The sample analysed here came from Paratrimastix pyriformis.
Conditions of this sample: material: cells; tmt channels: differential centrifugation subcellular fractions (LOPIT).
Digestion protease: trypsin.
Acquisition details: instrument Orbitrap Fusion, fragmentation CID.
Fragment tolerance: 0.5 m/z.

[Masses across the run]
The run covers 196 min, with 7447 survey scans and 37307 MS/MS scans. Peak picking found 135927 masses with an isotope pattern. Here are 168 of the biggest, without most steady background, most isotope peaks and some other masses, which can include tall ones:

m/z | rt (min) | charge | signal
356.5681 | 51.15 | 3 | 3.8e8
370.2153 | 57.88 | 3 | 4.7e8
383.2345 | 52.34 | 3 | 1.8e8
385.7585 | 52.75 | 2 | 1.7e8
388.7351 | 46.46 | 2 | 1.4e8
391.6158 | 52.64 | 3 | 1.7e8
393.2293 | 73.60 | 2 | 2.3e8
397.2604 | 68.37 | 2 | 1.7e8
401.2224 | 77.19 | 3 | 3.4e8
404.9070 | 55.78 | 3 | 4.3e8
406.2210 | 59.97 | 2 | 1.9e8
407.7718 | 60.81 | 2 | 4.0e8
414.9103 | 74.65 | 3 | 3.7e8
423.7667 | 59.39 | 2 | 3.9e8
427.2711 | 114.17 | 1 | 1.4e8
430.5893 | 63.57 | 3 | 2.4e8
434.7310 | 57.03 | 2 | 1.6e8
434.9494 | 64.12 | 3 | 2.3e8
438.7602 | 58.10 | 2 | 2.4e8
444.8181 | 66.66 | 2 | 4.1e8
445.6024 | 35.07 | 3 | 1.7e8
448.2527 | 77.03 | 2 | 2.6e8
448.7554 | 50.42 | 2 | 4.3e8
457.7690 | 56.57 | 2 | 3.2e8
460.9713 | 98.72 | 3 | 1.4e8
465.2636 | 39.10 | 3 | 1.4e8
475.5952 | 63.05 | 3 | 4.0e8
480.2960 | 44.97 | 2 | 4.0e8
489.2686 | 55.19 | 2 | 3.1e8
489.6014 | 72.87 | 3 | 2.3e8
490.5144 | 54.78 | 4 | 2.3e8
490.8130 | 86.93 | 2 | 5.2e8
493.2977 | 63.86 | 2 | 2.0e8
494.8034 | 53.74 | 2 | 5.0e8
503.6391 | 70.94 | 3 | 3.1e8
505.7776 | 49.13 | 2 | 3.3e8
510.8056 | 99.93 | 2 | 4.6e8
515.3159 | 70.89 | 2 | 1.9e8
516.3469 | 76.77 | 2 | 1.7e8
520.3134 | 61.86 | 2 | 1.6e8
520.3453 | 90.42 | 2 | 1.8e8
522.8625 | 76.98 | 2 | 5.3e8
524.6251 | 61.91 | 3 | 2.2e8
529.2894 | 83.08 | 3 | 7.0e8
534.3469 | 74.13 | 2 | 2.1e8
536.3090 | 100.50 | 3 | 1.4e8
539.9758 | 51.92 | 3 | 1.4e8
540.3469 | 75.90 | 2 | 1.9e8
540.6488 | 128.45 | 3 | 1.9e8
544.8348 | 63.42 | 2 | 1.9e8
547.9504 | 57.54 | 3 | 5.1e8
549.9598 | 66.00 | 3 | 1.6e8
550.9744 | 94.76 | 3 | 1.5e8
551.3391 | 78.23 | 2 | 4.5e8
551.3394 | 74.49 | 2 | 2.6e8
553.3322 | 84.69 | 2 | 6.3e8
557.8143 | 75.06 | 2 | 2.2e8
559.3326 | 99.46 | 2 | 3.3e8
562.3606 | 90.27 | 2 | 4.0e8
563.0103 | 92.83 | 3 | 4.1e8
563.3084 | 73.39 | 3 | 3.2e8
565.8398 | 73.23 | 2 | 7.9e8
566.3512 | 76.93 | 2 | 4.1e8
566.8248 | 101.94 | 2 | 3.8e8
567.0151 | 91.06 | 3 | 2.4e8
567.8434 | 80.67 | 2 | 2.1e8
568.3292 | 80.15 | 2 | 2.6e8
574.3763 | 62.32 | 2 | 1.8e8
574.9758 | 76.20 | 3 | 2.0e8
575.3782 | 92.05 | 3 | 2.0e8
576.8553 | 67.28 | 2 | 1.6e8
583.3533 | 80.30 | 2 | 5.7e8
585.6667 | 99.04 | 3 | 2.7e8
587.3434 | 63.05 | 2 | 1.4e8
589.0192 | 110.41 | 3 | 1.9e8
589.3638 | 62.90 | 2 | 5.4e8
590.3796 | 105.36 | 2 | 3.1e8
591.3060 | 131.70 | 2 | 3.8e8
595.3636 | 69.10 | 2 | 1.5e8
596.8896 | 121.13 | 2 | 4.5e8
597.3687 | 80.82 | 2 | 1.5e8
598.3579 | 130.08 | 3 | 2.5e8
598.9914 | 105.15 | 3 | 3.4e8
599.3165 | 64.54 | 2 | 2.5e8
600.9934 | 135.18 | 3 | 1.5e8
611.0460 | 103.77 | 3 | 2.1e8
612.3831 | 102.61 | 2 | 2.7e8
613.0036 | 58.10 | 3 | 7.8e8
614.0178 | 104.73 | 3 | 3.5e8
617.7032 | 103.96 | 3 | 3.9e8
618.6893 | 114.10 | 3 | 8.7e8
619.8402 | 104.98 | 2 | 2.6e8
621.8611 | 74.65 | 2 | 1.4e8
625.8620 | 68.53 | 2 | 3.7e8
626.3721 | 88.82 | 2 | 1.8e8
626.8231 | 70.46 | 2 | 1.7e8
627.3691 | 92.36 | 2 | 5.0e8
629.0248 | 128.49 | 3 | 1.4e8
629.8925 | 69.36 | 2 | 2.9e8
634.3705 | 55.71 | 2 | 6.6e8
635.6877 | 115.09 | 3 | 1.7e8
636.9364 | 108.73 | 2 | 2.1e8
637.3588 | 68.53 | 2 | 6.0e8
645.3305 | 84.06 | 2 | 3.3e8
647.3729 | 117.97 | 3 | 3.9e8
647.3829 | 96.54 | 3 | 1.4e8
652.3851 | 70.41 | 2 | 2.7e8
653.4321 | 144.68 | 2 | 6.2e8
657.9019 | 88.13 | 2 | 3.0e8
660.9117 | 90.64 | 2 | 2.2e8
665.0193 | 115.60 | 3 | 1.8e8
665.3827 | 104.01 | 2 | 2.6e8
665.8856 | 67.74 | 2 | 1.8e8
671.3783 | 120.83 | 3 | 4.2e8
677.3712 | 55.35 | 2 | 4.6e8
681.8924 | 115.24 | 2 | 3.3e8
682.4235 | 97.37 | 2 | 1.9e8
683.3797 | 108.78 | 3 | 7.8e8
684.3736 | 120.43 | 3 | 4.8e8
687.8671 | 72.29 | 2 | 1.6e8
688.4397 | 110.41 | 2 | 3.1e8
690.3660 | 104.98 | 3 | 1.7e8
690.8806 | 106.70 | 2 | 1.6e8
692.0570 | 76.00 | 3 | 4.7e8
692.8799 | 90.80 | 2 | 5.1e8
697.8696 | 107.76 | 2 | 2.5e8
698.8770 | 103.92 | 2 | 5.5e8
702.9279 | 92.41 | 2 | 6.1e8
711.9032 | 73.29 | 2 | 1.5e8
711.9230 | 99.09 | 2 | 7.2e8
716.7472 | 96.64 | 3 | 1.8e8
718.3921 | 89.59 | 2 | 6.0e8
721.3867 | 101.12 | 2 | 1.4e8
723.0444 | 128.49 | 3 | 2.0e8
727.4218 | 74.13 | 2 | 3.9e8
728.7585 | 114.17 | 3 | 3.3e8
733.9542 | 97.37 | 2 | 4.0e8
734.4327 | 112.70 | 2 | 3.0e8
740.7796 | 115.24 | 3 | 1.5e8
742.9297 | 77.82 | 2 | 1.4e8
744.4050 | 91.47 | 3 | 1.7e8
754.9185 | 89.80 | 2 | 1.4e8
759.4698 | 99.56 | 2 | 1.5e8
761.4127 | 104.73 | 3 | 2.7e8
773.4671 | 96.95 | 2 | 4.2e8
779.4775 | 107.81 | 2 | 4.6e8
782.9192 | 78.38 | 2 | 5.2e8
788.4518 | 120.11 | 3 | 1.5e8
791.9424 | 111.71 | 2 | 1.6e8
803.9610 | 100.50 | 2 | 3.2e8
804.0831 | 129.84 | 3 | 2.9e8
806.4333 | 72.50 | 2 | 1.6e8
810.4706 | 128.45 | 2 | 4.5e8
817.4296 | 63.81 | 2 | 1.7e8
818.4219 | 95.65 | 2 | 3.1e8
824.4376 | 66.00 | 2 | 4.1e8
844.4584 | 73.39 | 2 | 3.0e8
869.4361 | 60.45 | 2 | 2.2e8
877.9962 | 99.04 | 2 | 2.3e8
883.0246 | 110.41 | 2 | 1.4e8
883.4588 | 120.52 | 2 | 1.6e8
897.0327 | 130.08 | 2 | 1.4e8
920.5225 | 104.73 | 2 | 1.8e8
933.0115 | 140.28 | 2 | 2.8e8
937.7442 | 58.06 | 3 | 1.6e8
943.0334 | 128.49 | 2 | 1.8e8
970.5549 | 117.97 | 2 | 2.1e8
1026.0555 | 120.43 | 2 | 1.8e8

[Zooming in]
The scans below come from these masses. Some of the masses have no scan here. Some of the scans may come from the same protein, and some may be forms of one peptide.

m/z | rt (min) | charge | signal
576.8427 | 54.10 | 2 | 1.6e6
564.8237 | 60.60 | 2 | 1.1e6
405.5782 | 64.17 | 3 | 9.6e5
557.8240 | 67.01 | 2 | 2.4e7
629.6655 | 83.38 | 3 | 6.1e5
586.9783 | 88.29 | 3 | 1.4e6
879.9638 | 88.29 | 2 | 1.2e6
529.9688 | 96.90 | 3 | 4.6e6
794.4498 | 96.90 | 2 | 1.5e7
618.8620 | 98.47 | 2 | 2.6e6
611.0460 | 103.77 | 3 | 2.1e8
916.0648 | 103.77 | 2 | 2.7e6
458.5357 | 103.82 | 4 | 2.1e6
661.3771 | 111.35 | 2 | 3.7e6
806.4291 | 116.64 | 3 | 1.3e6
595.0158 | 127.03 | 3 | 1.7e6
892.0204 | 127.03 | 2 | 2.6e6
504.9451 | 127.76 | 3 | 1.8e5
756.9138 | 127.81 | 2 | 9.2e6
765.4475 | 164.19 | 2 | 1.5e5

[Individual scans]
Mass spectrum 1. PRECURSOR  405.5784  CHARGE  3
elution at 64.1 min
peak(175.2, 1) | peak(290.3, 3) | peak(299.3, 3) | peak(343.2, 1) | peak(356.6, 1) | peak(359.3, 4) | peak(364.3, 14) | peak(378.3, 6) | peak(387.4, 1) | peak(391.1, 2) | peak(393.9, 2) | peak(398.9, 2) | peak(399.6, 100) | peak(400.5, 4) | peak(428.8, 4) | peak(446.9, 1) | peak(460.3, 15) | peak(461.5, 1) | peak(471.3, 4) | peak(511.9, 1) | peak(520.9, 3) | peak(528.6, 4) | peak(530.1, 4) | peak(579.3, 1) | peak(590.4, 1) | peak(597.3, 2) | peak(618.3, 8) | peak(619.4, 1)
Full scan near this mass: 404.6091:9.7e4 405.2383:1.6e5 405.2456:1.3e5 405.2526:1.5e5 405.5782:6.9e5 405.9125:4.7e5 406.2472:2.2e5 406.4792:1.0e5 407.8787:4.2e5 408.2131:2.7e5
Peptide candidates:
* [+229.1629]-IQFHTIAR	99%
Fragment ions: parent-18(3+) = 399.6, y4 = 460.3, b3 = 618.3, b4(2+) = 378.3, b2 = 471.3, y3 = 359.3, b5(2+) = 428.8, y5(2+) = 299.3, b7(2+) = 520.9, y5-18(2+) = 290.3, y4 iso1 = 461.5, b3 iso1 = 619.4

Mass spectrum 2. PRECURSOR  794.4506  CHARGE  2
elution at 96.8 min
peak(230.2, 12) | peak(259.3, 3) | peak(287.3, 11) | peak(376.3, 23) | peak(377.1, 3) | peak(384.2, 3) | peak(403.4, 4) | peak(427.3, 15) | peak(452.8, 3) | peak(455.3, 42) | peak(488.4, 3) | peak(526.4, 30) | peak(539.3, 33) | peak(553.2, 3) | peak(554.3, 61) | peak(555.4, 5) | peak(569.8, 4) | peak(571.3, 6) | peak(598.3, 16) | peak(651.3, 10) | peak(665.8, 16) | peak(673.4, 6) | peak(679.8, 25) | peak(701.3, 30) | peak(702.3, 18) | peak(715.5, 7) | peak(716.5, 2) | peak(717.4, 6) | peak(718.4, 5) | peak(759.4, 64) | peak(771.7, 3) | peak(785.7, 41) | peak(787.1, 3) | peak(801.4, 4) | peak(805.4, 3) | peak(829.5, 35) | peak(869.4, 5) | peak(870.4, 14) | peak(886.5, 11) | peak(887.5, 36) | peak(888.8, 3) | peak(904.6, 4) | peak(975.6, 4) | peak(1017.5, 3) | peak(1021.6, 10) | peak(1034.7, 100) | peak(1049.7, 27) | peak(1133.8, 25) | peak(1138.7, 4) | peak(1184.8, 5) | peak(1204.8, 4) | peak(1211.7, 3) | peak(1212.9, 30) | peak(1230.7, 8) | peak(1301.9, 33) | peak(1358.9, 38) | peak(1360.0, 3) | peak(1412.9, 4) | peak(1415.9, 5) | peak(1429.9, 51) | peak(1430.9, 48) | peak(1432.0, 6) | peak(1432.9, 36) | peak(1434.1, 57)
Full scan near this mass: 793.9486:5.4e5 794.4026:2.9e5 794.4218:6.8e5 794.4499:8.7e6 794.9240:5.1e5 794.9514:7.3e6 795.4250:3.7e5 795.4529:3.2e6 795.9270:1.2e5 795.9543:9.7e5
Peptide candidates:
* [+229.1629]-GPAVFQGYYK[+229.1629]	99%
Fragment ions: y6 = 1034.7, y4 = 759.4, b4 = 554.3, b3 = 455.3, parent-18(2+) = 785.7, y5 = 887.5, b6 = 829.5, y9 = 1301.9, y2 = 539.3, b5 = 701.3, b9 = 1212.9, a4 = 526.4, b8 = 1049.7, y7 = 1133.8, y1 = 376.3, a3 = 427.3, y5-17 = 870.4, b7 = 886.5, b1 = 287.3, y9(2+) = 651.3, a8 = 1021.6, a5 = 673.4, b4 iso1 = 555.4, y8 = 1204.8, a1 = 259.3, y1 iso1 = 377.1, y6-17 = 1017.5, b2 = 384.2

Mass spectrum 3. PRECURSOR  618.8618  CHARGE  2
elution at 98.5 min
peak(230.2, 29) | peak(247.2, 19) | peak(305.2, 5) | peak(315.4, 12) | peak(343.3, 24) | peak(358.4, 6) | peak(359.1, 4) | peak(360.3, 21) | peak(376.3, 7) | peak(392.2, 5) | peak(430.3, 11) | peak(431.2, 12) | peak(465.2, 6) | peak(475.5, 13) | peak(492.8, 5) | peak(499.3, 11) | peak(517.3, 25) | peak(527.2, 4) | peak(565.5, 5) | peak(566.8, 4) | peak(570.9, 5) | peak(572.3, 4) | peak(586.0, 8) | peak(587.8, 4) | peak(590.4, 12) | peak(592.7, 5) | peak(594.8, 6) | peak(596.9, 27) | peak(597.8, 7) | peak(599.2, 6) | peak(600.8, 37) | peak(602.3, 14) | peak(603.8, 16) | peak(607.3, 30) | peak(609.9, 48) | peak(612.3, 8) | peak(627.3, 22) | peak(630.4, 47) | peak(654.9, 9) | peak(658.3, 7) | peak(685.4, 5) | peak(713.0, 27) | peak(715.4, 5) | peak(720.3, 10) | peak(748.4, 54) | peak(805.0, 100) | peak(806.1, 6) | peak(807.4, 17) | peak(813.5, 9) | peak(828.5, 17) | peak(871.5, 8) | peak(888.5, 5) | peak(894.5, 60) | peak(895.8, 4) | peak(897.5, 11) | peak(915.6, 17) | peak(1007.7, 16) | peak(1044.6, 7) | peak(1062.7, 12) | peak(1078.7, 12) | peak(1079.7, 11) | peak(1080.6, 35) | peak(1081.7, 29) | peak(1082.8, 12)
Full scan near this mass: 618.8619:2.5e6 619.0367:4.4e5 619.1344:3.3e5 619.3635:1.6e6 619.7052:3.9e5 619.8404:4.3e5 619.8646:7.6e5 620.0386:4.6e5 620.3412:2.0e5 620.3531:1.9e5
Peptide candidates:
* [+229.1629]-LSSLPTSFR	99%
Fragment ions: y8 = 894.5, parent-18(2+) = 609.9, b4 = 630.4, y5 = 607.3, b3 = 517.3, b1 = 343.3, b7 = 915.6, b6 = 828.5, y7 = 807.4, a1 = 315.4, b8 = 1062.7, b2 = 430.3, b7-18 = 897.5, b3-18 = 499.3, y6 = 720.3, b4-18 = 612.3, b8-18 = 1044.6, y2-17 = 305.2, y3-17 = 392.2

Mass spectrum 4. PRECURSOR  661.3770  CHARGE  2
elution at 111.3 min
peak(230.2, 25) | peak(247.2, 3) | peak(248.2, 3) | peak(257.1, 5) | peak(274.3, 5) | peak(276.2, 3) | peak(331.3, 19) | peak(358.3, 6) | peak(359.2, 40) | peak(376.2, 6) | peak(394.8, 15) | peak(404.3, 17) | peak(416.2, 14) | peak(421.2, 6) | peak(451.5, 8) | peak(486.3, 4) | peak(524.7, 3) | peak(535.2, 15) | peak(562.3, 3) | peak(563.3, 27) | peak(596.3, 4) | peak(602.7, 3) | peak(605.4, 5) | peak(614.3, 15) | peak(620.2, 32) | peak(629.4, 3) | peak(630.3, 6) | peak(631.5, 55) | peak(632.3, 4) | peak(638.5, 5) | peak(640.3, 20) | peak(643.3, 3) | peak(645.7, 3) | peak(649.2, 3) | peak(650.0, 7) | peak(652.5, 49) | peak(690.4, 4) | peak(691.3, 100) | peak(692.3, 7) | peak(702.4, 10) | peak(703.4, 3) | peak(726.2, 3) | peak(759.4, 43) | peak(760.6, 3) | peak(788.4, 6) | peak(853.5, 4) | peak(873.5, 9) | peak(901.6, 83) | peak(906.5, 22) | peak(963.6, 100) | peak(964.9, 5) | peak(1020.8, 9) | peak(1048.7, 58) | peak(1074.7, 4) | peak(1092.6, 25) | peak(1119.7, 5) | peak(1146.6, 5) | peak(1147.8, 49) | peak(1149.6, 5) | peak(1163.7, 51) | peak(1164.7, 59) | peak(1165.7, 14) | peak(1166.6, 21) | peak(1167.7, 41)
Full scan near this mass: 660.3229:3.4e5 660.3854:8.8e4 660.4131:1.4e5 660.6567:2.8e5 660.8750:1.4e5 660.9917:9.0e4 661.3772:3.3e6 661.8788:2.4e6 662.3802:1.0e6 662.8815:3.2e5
Peptide candidates:
* [+229.1629]-EGFGAPLFVR	99%
Fragment ions: y9 = 963.6, b5 = 691.3, b7 = 901.6, b8 = 1048.7, y5 = 631.5, parent-18(2+) = 652.5, b9 = 1147.8, y7 = 759.4, b1 = 359.2, b4 = 620.2, b3 = 563.3, y8 = 906.5, a1 = 331.3, y3-17 = 404.3, a3 = 535.2, b2 = 416.2, y6 = 702.4, a7 = 873.5, b5 iso1 = 692.3, y3 = 421.2, b6 = 788.4, a9 = 1119.7, y2 = 274.3, y2-17 = 257.1, y6 iso1 = 703.4

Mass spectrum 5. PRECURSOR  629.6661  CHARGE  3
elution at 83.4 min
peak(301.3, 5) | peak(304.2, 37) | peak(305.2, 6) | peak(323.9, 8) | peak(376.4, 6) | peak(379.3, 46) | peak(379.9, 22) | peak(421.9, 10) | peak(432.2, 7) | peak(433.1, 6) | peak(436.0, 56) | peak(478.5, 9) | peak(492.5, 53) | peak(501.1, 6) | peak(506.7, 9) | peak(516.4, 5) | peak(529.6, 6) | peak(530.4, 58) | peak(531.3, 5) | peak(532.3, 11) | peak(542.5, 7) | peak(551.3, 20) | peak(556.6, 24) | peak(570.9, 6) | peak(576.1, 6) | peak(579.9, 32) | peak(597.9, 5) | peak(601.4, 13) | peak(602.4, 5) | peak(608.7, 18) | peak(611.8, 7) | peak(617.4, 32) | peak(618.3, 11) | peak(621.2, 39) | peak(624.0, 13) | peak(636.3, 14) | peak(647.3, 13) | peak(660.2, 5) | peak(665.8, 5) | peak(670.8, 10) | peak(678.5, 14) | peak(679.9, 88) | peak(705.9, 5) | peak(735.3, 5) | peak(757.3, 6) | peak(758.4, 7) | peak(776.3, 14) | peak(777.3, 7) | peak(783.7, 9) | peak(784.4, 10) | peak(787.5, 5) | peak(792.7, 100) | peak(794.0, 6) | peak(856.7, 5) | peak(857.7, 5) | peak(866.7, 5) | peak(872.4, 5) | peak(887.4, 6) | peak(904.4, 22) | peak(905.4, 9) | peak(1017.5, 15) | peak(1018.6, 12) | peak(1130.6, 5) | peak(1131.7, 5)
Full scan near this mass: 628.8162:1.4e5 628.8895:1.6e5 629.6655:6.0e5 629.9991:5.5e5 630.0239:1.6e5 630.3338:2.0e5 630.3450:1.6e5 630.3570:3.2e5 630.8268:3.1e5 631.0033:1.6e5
Peptide candidates:
* [+229.1629]-VYHQLLQEDIDER	99%
Fragment ions: b11(2+) = 792.7, b5(2+) = 436.0, b6(2+) = 492.5, b4(2+) = 379.3, b8(2+) = 621.2, y2 = 304.2, b7(2+) = 556.6, y7 = 904.4, y8 = 1017.5, b9(2+) = 678.5, y6 = 776.3, y5 = 647.3, parent-18(3+) = 624.0, a3 = 601.4, y8 iso1 = 1018.6, y4 = 532.3, b11-18(2+) = 783.7, y7 iso1 = 905.4, y6 iso1 = 777.3, y6-18 = 758.4, y7-17 = 887.4, b4 = 757.3, a1 = 301.3, y9 = 1130.6

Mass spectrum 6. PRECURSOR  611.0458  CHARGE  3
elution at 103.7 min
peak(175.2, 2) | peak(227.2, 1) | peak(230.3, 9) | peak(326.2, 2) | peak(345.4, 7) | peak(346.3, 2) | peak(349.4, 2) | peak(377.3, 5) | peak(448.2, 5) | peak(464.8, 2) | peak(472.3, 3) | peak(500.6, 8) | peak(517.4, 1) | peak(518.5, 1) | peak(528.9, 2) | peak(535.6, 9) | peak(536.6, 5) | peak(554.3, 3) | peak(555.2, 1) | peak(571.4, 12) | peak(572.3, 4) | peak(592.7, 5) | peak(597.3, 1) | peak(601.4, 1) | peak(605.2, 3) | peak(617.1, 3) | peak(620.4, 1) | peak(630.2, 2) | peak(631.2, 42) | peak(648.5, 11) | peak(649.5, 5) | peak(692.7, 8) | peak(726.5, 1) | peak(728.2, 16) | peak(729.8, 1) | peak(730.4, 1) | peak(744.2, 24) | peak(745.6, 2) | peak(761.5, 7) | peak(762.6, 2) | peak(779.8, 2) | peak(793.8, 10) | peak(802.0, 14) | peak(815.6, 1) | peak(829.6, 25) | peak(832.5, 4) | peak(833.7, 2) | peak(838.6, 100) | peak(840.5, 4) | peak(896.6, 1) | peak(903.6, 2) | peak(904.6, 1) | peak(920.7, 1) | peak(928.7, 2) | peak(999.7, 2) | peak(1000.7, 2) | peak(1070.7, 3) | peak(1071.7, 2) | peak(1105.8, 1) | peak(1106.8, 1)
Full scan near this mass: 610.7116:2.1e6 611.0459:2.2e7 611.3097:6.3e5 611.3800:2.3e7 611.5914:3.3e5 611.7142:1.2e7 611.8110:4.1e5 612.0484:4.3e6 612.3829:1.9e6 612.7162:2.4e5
Peptide candidates:
* [+229.1629]-FASLIAAK[+229.1629]PEVAR	99%
Fragment ions: b8(2+) = 631.2, b10(2+) = 744.2, y12(2+) = 728.2, y5 = 571.4, b4 = 648.5, b11(2+) = 793.8, y8(2+) = 535.6, y7(2+) = 500.6, y11(2+) = 692.7, y3 = 345.4, b5 = 761.5, y9(2+) = 592.7, b4 iso1 = 649.5, b1 = 377.3, b2 = 448.2, y5 iso1 = 572.3, b6 = 832.5, y8 = 1070.7, y5-17 = 554.3, parent-18(3+) = 605.2, y8 iso1 = 1071.7, b5 iso1 = 762.6, y7 = 999.7, b7 = 903.6, b6 iso1 = 833.7, y6 = 928.7, y7 iso1 = 1000.7, b7 iso1 = 904.6, y5-17 iso1 = 555.2

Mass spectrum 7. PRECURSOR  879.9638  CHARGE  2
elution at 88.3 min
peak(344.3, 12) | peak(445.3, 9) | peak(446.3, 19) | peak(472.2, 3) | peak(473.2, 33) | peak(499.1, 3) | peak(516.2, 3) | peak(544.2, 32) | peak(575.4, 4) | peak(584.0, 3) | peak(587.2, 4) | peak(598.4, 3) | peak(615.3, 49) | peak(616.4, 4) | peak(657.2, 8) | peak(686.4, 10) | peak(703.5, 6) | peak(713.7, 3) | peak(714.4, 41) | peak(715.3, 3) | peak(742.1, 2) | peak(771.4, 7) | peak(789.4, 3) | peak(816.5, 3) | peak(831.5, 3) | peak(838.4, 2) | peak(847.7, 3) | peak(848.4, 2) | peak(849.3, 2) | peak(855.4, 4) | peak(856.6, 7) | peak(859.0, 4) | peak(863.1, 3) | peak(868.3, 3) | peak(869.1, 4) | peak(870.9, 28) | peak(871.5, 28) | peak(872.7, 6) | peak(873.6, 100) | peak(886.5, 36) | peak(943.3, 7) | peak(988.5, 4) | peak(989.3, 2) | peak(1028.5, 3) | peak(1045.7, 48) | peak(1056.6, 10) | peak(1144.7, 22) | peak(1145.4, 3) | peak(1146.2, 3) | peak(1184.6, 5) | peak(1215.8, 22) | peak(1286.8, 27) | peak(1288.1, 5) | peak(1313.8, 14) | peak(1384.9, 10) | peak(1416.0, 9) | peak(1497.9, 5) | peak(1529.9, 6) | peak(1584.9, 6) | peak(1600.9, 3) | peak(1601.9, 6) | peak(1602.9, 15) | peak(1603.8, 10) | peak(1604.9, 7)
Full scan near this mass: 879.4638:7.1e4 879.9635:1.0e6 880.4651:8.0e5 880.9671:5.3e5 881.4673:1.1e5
Peptide candidates:
* [+229.1629]-NEAAVGDGIQEAISR	99%
Fragment ions: y8 = 873.6, b4 = 615.3, y10 = 1045.7, b5 = 714.4, b7 = 886.5, b2 = 473.2, b3 = 544.2, parent-18(2+) = 870.9, y13 = 1286.8, y12 = 1215.8, y11 = 1144.7, y4 = 446.3, b11 = 1313.8, b1 = 344.3, b12 = 1384.9, b9 = 1056.6, a5 or y6-17 = 686.4, y14 = 1416.0, a2 = 445.3, y8-17 = 856.6, b6 = 771.4, b8 = 943.3, b14 = 1584.9, y6 = 703.5, b13 = 1497.9, b10 = 1184.6, y9 = 988.5, y8-18 = 855.4, b4 iso1 = 616.4, y5 = 575.4, b4-17 = 598.4, y7 = 816.5, b5 iso1 = 715.3, y9 iso1 = 989.3

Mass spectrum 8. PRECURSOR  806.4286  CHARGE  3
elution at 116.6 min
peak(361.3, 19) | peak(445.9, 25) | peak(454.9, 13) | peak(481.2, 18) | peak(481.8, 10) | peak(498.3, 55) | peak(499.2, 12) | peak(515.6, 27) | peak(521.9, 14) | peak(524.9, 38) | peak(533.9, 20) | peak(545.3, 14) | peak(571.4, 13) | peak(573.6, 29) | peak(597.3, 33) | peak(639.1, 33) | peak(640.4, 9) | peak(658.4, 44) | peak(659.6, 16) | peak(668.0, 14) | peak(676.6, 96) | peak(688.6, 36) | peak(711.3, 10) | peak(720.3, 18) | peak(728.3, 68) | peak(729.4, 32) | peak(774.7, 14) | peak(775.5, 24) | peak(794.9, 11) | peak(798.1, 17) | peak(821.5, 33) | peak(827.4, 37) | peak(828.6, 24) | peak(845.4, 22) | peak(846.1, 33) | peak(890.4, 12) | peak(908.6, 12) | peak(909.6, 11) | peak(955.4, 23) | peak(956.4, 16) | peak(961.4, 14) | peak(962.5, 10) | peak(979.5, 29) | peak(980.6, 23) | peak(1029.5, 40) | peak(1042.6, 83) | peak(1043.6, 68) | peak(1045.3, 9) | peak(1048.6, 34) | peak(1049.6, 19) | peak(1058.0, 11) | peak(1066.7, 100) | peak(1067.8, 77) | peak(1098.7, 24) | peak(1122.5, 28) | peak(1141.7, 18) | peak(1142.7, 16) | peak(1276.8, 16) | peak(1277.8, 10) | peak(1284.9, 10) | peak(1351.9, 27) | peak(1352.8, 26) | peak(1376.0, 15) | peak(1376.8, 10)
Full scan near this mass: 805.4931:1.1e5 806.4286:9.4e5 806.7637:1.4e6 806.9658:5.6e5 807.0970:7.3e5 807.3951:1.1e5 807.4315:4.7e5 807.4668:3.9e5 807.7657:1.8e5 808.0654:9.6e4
Peptide candidates:
* [+229.1629]-VESIYSASPLVSQVMVHGER	99%
Fragment ions: b8 = 1066.7, y12(2+) = 676.6, y9 = 1042.6, b8 iso1 = 1067.8, y6 = 728.3, y9 iso1 = 1043.6, y4 = 498.3, b4 = 658.4, b17(2+) = 1029.5, y7 = 827.4, b11(2+) = 688.6, b18-18(2+) or b8-18 = 1048.6, b10(2+) = 639.1, b5 = 821.5, y5 = 597.3, y6 iso1 = 729.4, b7 = 979.5, b19(2+) = 1122.5, y12 = 1351.9, y12 iso1 = 1352.8, y7 iso1 = 828.6, y8 = 955.4, b14(2+) = 845.4, y3 = 361.3, y10 = 1141.7, b4 iso1 = 659.6, y10 iso1 = 1142.7, b10 = 1276.8, y8 iso1 = 956.4, b7-18 = 961.4, y9(2+) = 521.9, b3 = 545.3, y10(2+) = 571.4, b6 = 908.6, y4 iso1 = 499.2, b7-18 iso1 = 962.5, b10 iso1 = 1277.8, y19(2+) = 1045.3, b4-18 = 640.4

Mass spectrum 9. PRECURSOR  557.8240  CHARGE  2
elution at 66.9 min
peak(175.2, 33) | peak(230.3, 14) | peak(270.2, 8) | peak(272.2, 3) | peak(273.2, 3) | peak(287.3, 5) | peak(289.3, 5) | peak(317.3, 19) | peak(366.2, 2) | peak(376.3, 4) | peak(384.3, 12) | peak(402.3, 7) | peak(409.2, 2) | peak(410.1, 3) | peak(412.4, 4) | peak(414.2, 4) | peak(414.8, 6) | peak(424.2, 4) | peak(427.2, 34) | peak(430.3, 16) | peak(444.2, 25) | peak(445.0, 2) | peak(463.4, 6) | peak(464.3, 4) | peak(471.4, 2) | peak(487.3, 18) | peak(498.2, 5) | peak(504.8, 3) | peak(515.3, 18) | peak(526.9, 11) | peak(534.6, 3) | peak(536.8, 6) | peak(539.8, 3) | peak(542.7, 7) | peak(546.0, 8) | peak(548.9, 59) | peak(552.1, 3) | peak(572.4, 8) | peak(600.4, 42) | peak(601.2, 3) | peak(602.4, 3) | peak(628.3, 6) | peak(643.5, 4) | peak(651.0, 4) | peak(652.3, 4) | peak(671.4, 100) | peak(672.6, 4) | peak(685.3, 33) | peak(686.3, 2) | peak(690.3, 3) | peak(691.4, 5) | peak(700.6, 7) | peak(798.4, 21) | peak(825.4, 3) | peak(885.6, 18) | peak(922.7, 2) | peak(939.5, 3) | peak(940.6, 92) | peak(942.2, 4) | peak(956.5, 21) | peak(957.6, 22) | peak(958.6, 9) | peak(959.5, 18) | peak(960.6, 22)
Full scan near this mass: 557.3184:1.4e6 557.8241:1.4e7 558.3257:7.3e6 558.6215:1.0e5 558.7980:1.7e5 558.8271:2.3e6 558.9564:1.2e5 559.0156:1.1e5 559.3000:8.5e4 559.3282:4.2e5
Peptide candidates:
* [+229.1629]-SLGIAPGDR	99%
Fragment ions: b5 = 671.4, b8 = 940.6, parent-18(2+) = 548.9, b4 = 600.4, y4-17 = 427.2, y7 = 685.3, y1 = 175.2, y4 = 444.2, y8 = 798.4, b1 = 317.3, b3 = 487.3, y5 = 515.3, b2 = 430.3, a4 = 572.4, a2 = 402.3, y6 = 628.3, y5-17 = 498.2, a1 = 289.3, b2-18 = 412.4, b4 iso1 = 601.2, b7 = 825.4, y2-17 = 273.2, y2-18 = 272.2, y7 iso1 = 686.3, y4 iso1 = 445.0

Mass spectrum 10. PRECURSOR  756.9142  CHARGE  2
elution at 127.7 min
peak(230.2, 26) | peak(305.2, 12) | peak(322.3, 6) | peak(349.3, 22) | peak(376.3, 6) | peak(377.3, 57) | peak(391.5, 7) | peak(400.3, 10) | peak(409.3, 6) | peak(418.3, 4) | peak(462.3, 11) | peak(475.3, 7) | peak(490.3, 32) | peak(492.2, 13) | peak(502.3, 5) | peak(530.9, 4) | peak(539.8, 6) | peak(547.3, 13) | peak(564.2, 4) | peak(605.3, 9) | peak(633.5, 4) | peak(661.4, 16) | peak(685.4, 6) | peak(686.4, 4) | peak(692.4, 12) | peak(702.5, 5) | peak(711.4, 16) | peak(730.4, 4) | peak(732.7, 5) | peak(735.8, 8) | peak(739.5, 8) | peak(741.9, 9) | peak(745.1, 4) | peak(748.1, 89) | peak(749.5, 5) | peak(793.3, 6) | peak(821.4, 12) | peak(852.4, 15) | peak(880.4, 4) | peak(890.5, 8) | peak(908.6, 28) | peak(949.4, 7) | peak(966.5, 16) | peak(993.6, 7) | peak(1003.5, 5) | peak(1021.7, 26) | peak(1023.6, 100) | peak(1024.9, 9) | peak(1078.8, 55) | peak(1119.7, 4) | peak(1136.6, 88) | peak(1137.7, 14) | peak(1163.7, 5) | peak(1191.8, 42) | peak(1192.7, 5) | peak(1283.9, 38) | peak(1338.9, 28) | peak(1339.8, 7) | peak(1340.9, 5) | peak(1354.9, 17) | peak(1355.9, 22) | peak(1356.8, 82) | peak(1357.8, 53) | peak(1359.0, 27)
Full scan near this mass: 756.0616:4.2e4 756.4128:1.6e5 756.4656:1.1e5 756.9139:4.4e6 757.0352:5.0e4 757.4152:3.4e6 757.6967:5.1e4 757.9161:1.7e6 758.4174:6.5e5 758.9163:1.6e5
Peptide candidates:
* [+229.1629]-FLGNC[+57.0215]SLGIFR	99%
Fragment ions: y9 = 1023.6, parent-18(2+) = 748.1, y10 = 1136.6, b1 = 377.3, b8 = 1078.8, b9 = 1191.8, b2 = 490.3, b6 = 908.6, b10 = 1338.9, b7 = 1021.7, a1 = 349.3, y8 = 966.5, b4 = 661.4, y7 = 852.4, y10 iso1 = 1137.7, y4 = 492.2, b3 = 547.3, b5 = 821.4, y6 = 692.4, y2-17 = 305.2, a2 = 462.3, y5 = 605.3, b6-18 = 890.5, b10 iso1 = 1339.8, y8-17 = 949.4, a7 = 993.6, y2 = 322.3, a9 = 1163.7, b9 iso1 = 1192.7, b7-18 = 1003.5, a4 = 633.5, a6 = 880.4, y10-17 = 1119.7

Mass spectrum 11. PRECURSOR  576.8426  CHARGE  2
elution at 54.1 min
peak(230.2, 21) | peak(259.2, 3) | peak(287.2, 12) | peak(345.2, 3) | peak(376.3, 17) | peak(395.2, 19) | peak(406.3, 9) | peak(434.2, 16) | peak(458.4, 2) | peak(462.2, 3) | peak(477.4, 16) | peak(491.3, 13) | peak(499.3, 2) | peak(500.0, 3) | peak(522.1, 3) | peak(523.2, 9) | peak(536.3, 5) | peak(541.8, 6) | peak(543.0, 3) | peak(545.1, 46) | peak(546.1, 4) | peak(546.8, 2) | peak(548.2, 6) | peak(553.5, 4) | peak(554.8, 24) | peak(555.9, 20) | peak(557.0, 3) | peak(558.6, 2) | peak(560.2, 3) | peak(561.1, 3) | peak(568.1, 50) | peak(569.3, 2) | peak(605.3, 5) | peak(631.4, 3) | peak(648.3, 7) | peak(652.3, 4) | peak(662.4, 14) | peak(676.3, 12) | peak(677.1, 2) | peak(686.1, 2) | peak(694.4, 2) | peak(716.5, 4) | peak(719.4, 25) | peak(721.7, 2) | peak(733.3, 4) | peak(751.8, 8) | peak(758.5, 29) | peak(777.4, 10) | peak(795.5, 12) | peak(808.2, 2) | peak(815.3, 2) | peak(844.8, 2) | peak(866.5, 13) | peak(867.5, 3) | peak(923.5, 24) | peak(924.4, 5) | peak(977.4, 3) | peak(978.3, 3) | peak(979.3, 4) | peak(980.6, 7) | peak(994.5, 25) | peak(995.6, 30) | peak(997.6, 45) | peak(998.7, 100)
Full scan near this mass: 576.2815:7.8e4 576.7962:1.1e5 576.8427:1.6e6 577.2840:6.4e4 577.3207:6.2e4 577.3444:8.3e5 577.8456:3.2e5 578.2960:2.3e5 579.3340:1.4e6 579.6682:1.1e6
Peptide candidates:
* [+229.1629]-GFGGQTK[+229.1629]	99%
Fragment ions: parent-18(2+) = 568.1, y5 = 719.4, y1 = 376.3, b2 or y6(2+) = 434.2, y2 = 477.4, y4 = 662.4, b3 = 491.3, y6 = 866.5, b5 = 676.3, b1 = 287.2, b6 = 777.4, a2 = 406.3, y3 = 605.3, y6 iso1 = 867.5, a1 = 259.2, b5 iso1 = 677.1

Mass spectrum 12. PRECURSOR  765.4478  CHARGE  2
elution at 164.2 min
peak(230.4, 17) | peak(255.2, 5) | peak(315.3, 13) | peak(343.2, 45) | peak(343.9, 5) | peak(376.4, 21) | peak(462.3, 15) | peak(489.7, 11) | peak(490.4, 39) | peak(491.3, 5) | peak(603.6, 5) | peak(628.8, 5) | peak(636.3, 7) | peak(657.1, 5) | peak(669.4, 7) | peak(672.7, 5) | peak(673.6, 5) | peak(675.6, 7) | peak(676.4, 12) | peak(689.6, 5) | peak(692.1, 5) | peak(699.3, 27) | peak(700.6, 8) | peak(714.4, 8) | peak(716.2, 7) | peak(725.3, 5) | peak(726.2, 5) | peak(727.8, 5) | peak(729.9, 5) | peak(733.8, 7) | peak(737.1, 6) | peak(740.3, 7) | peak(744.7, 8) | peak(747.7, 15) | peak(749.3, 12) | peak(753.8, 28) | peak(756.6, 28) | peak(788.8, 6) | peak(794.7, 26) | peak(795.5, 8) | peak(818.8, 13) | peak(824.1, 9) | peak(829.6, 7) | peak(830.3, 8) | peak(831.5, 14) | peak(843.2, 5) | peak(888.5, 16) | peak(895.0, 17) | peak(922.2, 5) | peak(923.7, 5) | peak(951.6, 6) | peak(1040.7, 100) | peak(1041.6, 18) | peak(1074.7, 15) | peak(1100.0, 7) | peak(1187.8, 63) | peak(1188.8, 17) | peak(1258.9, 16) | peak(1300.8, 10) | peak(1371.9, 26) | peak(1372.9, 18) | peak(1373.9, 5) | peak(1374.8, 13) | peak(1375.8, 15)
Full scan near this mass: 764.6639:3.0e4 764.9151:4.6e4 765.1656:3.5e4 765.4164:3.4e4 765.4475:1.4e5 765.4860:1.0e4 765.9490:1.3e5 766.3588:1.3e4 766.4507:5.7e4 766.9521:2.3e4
Peptide candidates:
* [+229.1629]-LFPLMGWIAPR	99%
Fragment ions: y9 = 1040.7, y10 or b8 = 1187.8, y3 or b1 = 343.2, b2 = 490.4, parent-18(2+) = 756.6, y6 = 699.3, y9 iso1 = 1041.6, b9 = 1258.9, b6 = 888.5, b7 = 1074.7, a2 = 462.3, b5 = 831.5, a1 = 315.3, y7 = 830.3, b4 = 700.6, b2 iso1 = 491.3, y2-17 = 255.2

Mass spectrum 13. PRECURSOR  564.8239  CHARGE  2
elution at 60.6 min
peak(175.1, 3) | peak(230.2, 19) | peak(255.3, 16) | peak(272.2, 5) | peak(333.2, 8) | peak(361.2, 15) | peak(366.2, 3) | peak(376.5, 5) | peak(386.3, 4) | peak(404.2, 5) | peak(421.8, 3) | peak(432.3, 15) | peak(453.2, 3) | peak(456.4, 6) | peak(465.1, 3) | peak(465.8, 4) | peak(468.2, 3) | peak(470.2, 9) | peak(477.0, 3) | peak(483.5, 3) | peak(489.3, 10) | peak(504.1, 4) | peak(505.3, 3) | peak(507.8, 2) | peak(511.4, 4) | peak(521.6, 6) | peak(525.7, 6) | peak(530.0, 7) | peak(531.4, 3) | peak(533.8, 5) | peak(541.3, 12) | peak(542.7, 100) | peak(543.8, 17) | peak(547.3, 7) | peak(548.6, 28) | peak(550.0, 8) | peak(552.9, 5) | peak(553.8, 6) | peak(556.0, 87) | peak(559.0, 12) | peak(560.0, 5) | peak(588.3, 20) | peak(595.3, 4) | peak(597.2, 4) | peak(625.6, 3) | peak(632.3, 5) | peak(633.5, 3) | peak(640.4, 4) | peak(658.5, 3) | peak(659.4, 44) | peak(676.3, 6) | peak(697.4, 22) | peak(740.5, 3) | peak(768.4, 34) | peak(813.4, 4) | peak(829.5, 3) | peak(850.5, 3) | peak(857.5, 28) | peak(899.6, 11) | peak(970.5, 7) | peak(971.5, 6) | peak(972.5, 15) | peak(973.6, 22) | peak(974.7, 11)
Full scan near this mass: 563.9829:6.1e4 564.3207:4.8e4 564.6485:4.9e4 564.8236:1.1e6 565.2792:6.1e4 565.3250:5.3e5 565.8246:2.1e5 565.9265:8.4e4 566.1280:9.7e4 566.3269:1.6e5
Peptide candidates:
* [+229.1629]-MAGVAPTPR	99%
Fragment ions: parent-18(2+) = 556.0, b5 = 659.4, y8 = 768.4, b7 = 857.5, y7 = 697.4, b4 = 588.3, b1 = 361.2, b2 = 432.3, y5 = 541.3, b3 = 489.3, y4 = 470.2, a1 = 333.2, y2 = 272.2, a2 = 404.2, y6 = 640.4, a7 = 829.5, y4-17 = 453.2, y1 = 175.1

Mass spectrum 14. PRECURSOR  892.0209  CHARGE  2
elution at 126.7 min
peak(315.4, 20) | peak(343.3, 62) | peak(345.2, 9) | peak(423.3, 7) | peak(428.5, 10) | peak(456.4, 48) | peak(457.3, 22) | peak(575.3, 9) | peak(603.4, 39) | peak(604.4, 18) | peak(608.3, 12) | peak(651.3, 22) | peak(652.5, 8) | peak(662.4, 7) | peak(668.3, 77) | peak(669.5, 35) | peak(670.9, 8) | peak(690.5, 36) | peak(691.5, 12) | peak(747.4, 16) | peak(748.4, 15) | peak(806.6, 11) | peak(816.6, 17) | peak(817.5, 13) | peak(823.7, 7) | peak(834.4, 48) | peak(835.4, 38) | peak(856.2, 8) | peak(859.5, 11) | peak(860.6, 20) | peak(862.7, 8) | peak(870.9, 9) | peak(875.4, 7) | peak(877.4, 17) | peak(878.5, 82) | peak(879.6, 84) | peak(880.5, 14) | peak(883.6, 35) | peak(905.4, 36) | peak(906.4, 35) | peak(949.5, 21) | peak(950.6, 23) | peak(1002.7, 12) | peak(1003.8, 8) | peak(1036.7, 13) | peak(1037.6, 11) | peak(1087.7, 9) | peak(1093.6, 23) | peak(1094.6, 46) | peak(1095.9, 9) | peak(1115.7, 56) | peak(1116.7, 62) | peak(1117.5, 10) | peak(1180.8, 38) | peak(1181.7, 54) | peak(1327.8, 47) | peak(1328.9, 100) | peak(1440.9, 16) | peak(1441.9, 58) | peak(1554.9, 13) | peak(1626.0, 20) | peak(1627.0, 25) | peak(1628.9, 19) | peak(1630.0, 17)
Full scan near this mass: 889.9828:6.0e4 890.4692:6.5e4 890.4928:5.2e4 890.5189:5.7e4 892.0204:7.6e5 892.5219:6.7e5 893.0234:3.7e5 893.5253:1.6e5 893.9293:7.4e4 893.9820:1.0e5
Peptide candidates:
* [+229.1629]-LIFSGSAPLPPEVAR	99%
Fragment ions: y8 = 878.5, y6 = 668.3, b1 = 343.3, b9 = 1115.7, b2 = 456.4, b6 = 834.4, y13 = 1327.8, b3 = 603.4, y12 = 1180.8, b7 = 905.4, b4 = 690.5, y6 iso1 = 669.5, y11 = 1093.6, y6-17 = 651.3, y9 = 949.5, a1 = 315.4, b3 iso1 = 604.4, b6-18 = 816.6, y14 = 1440.9, b5 = 747.4, y10 = 1036.7, b8 = 1002.7, b4 iso1 = 691.5, y10 iso1 = 1037.6, a2 = 428.5, y3 = 345.2, a3 = 575.3, a9 = 1087.7, b8 iso1 = 1003.8, a4 = 662.4

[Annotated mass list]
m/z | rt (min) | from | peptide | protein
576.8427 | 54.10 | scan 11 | [+229.1629]-GFGGQTK[+229.1629] | Ribosomal protein L36A (A0ABQ8UYG6)
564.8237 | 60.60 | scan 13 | [+229.1629]-MAGVAPTPR | Pyruvate:ferredoxin oxidoreductase (A0ABQ8U3W5)
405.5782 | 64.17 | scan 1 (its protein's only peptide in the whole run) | [+229.1629]-IQFHTIAR | Methyltransferase type 12 (A0ABQ8UIU3) (rests on one peptide)
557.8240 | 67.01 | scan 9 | [+229.1629]-SLGIAPGDR | Fatty acyl-CoA synthetase A (A0ABQ8UKW5)
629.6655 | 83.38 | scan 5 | [+229.1629]-VYHQLLQEDIDER | Pyruvate:ferredoxin oxidoreductase (A0ABQ8U3W5)
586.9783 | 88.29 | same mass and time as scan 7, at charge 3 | [+229.1629]-NEAAVGDGIQEAISR | Aldose reductase B (A0ABQ8UNY3)
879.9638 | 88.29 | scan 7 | [+229.1629]-NEAAVGDGIQEAISR | Aldose reductase B (A0ABQ8UNY3)
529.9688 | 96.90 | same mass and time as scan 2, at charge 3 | [+229.1629]-GPAVFQGYYK[+229.1629] | Fatty acyl-CoA synthetase A (A0ABQ8UKW5)
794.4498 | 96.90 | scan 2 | [+229.1629]-GPAVFQGYYK[+229.1629] | Fatty acyl-CoA synthetase A (A0ABQ8UKW5)
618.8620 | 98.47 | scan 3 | [+229.1629]-LSSLPTSFR | Aldose reductase B (A0ABQ8UNY3)
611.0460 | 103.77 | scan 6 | [+229.1629]-FASLIAAK[+229.1629]PEVAR | Pyruvate:ferredoxin oxidoreductase (A0ABQ8U3W5)
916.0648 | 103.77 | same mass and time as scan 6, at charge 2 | [+229.1629]-FASLIAAK[+229.1629]PEVAR | Pyruvate:ferredoxin oxidoreductase (A0ABQ8U3W5)
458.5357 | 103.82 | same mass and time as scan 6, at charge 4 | [+229.1629]-FASLIAAK[+229.1629]PEVAR | Pyruvate:ferredoxin oxidoreductase (A0ABQ8U3W5)
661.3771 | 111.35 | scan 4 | [+229.1629]-EGFGAPLFVR | Cation-chloride cotransporter (A0ABQ8U6Q1)
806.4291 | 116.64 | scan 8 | [+229.1629]-VESIYSASPLVSQVMVHGER | Fatty acyl-CoA synthetase A (A0ABQ8UKW5)
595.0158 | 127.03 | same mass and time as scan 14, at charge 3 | [+229.1629]-LIFSGSAPLPPEVAR | Fatty acyl-CoA synthetase A (A0ABQ8UKW5)
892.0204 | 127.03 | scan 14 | [+229.1629]-LIFSGSAPLPPEVAR | Fatty acyl-CoA synthetase A (A0ABQ8UKW5)
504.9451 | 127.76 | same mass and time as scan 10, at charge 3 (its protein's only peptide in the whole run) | [+229.1629]-FLGNC[+57.0215]SLGIFR | Uncharacterized protein (A0ABQ8U244) (rests on one peptide)
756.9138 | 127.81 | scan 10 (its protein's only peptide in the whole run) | [+229.1629]-FLGNC[+57.0215]SLGIFR | Uncharacterized protein (A0ABQ8U244) (rests on one peptide)
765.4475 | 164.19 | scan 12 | [+229.1629]-LFPLMGWIAPR | Cation-chloride cotransporter (A0ABQ8U6Q1)

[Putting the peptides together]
- Scans 2, 8, 9 and 14: 4 peptides of Fatty acyl-CoA synthetase A (PAPYR_5123, A0ABQ8UKW5). These scans cover residues 84-92, 421-435, 505-514 and 565-584 of its 706 residues.
- Scans 3 and 7: 2 peptides of Aldose reductase B (PAPYR_4129, A0ABQ8UNY3). These scans cover residues 55-69 and 294-302 of its 315 residues.
- Scans 4 and 12: 2 peptides of Cation-chloride cotransporter (PAPYR_11835, A0ABQ8U6Q1). These scans cover residues 345-355 and 677-686 of its 1168 residues.
- Scans 5, 6 and 13: 3 peptides of Pyruvate:ferredoxin oxidoreductase (PAPYR_12211, A0ABQ8U3W5). These scans cover residues 1791-1816 and 1823-1831 of its 1870 residues.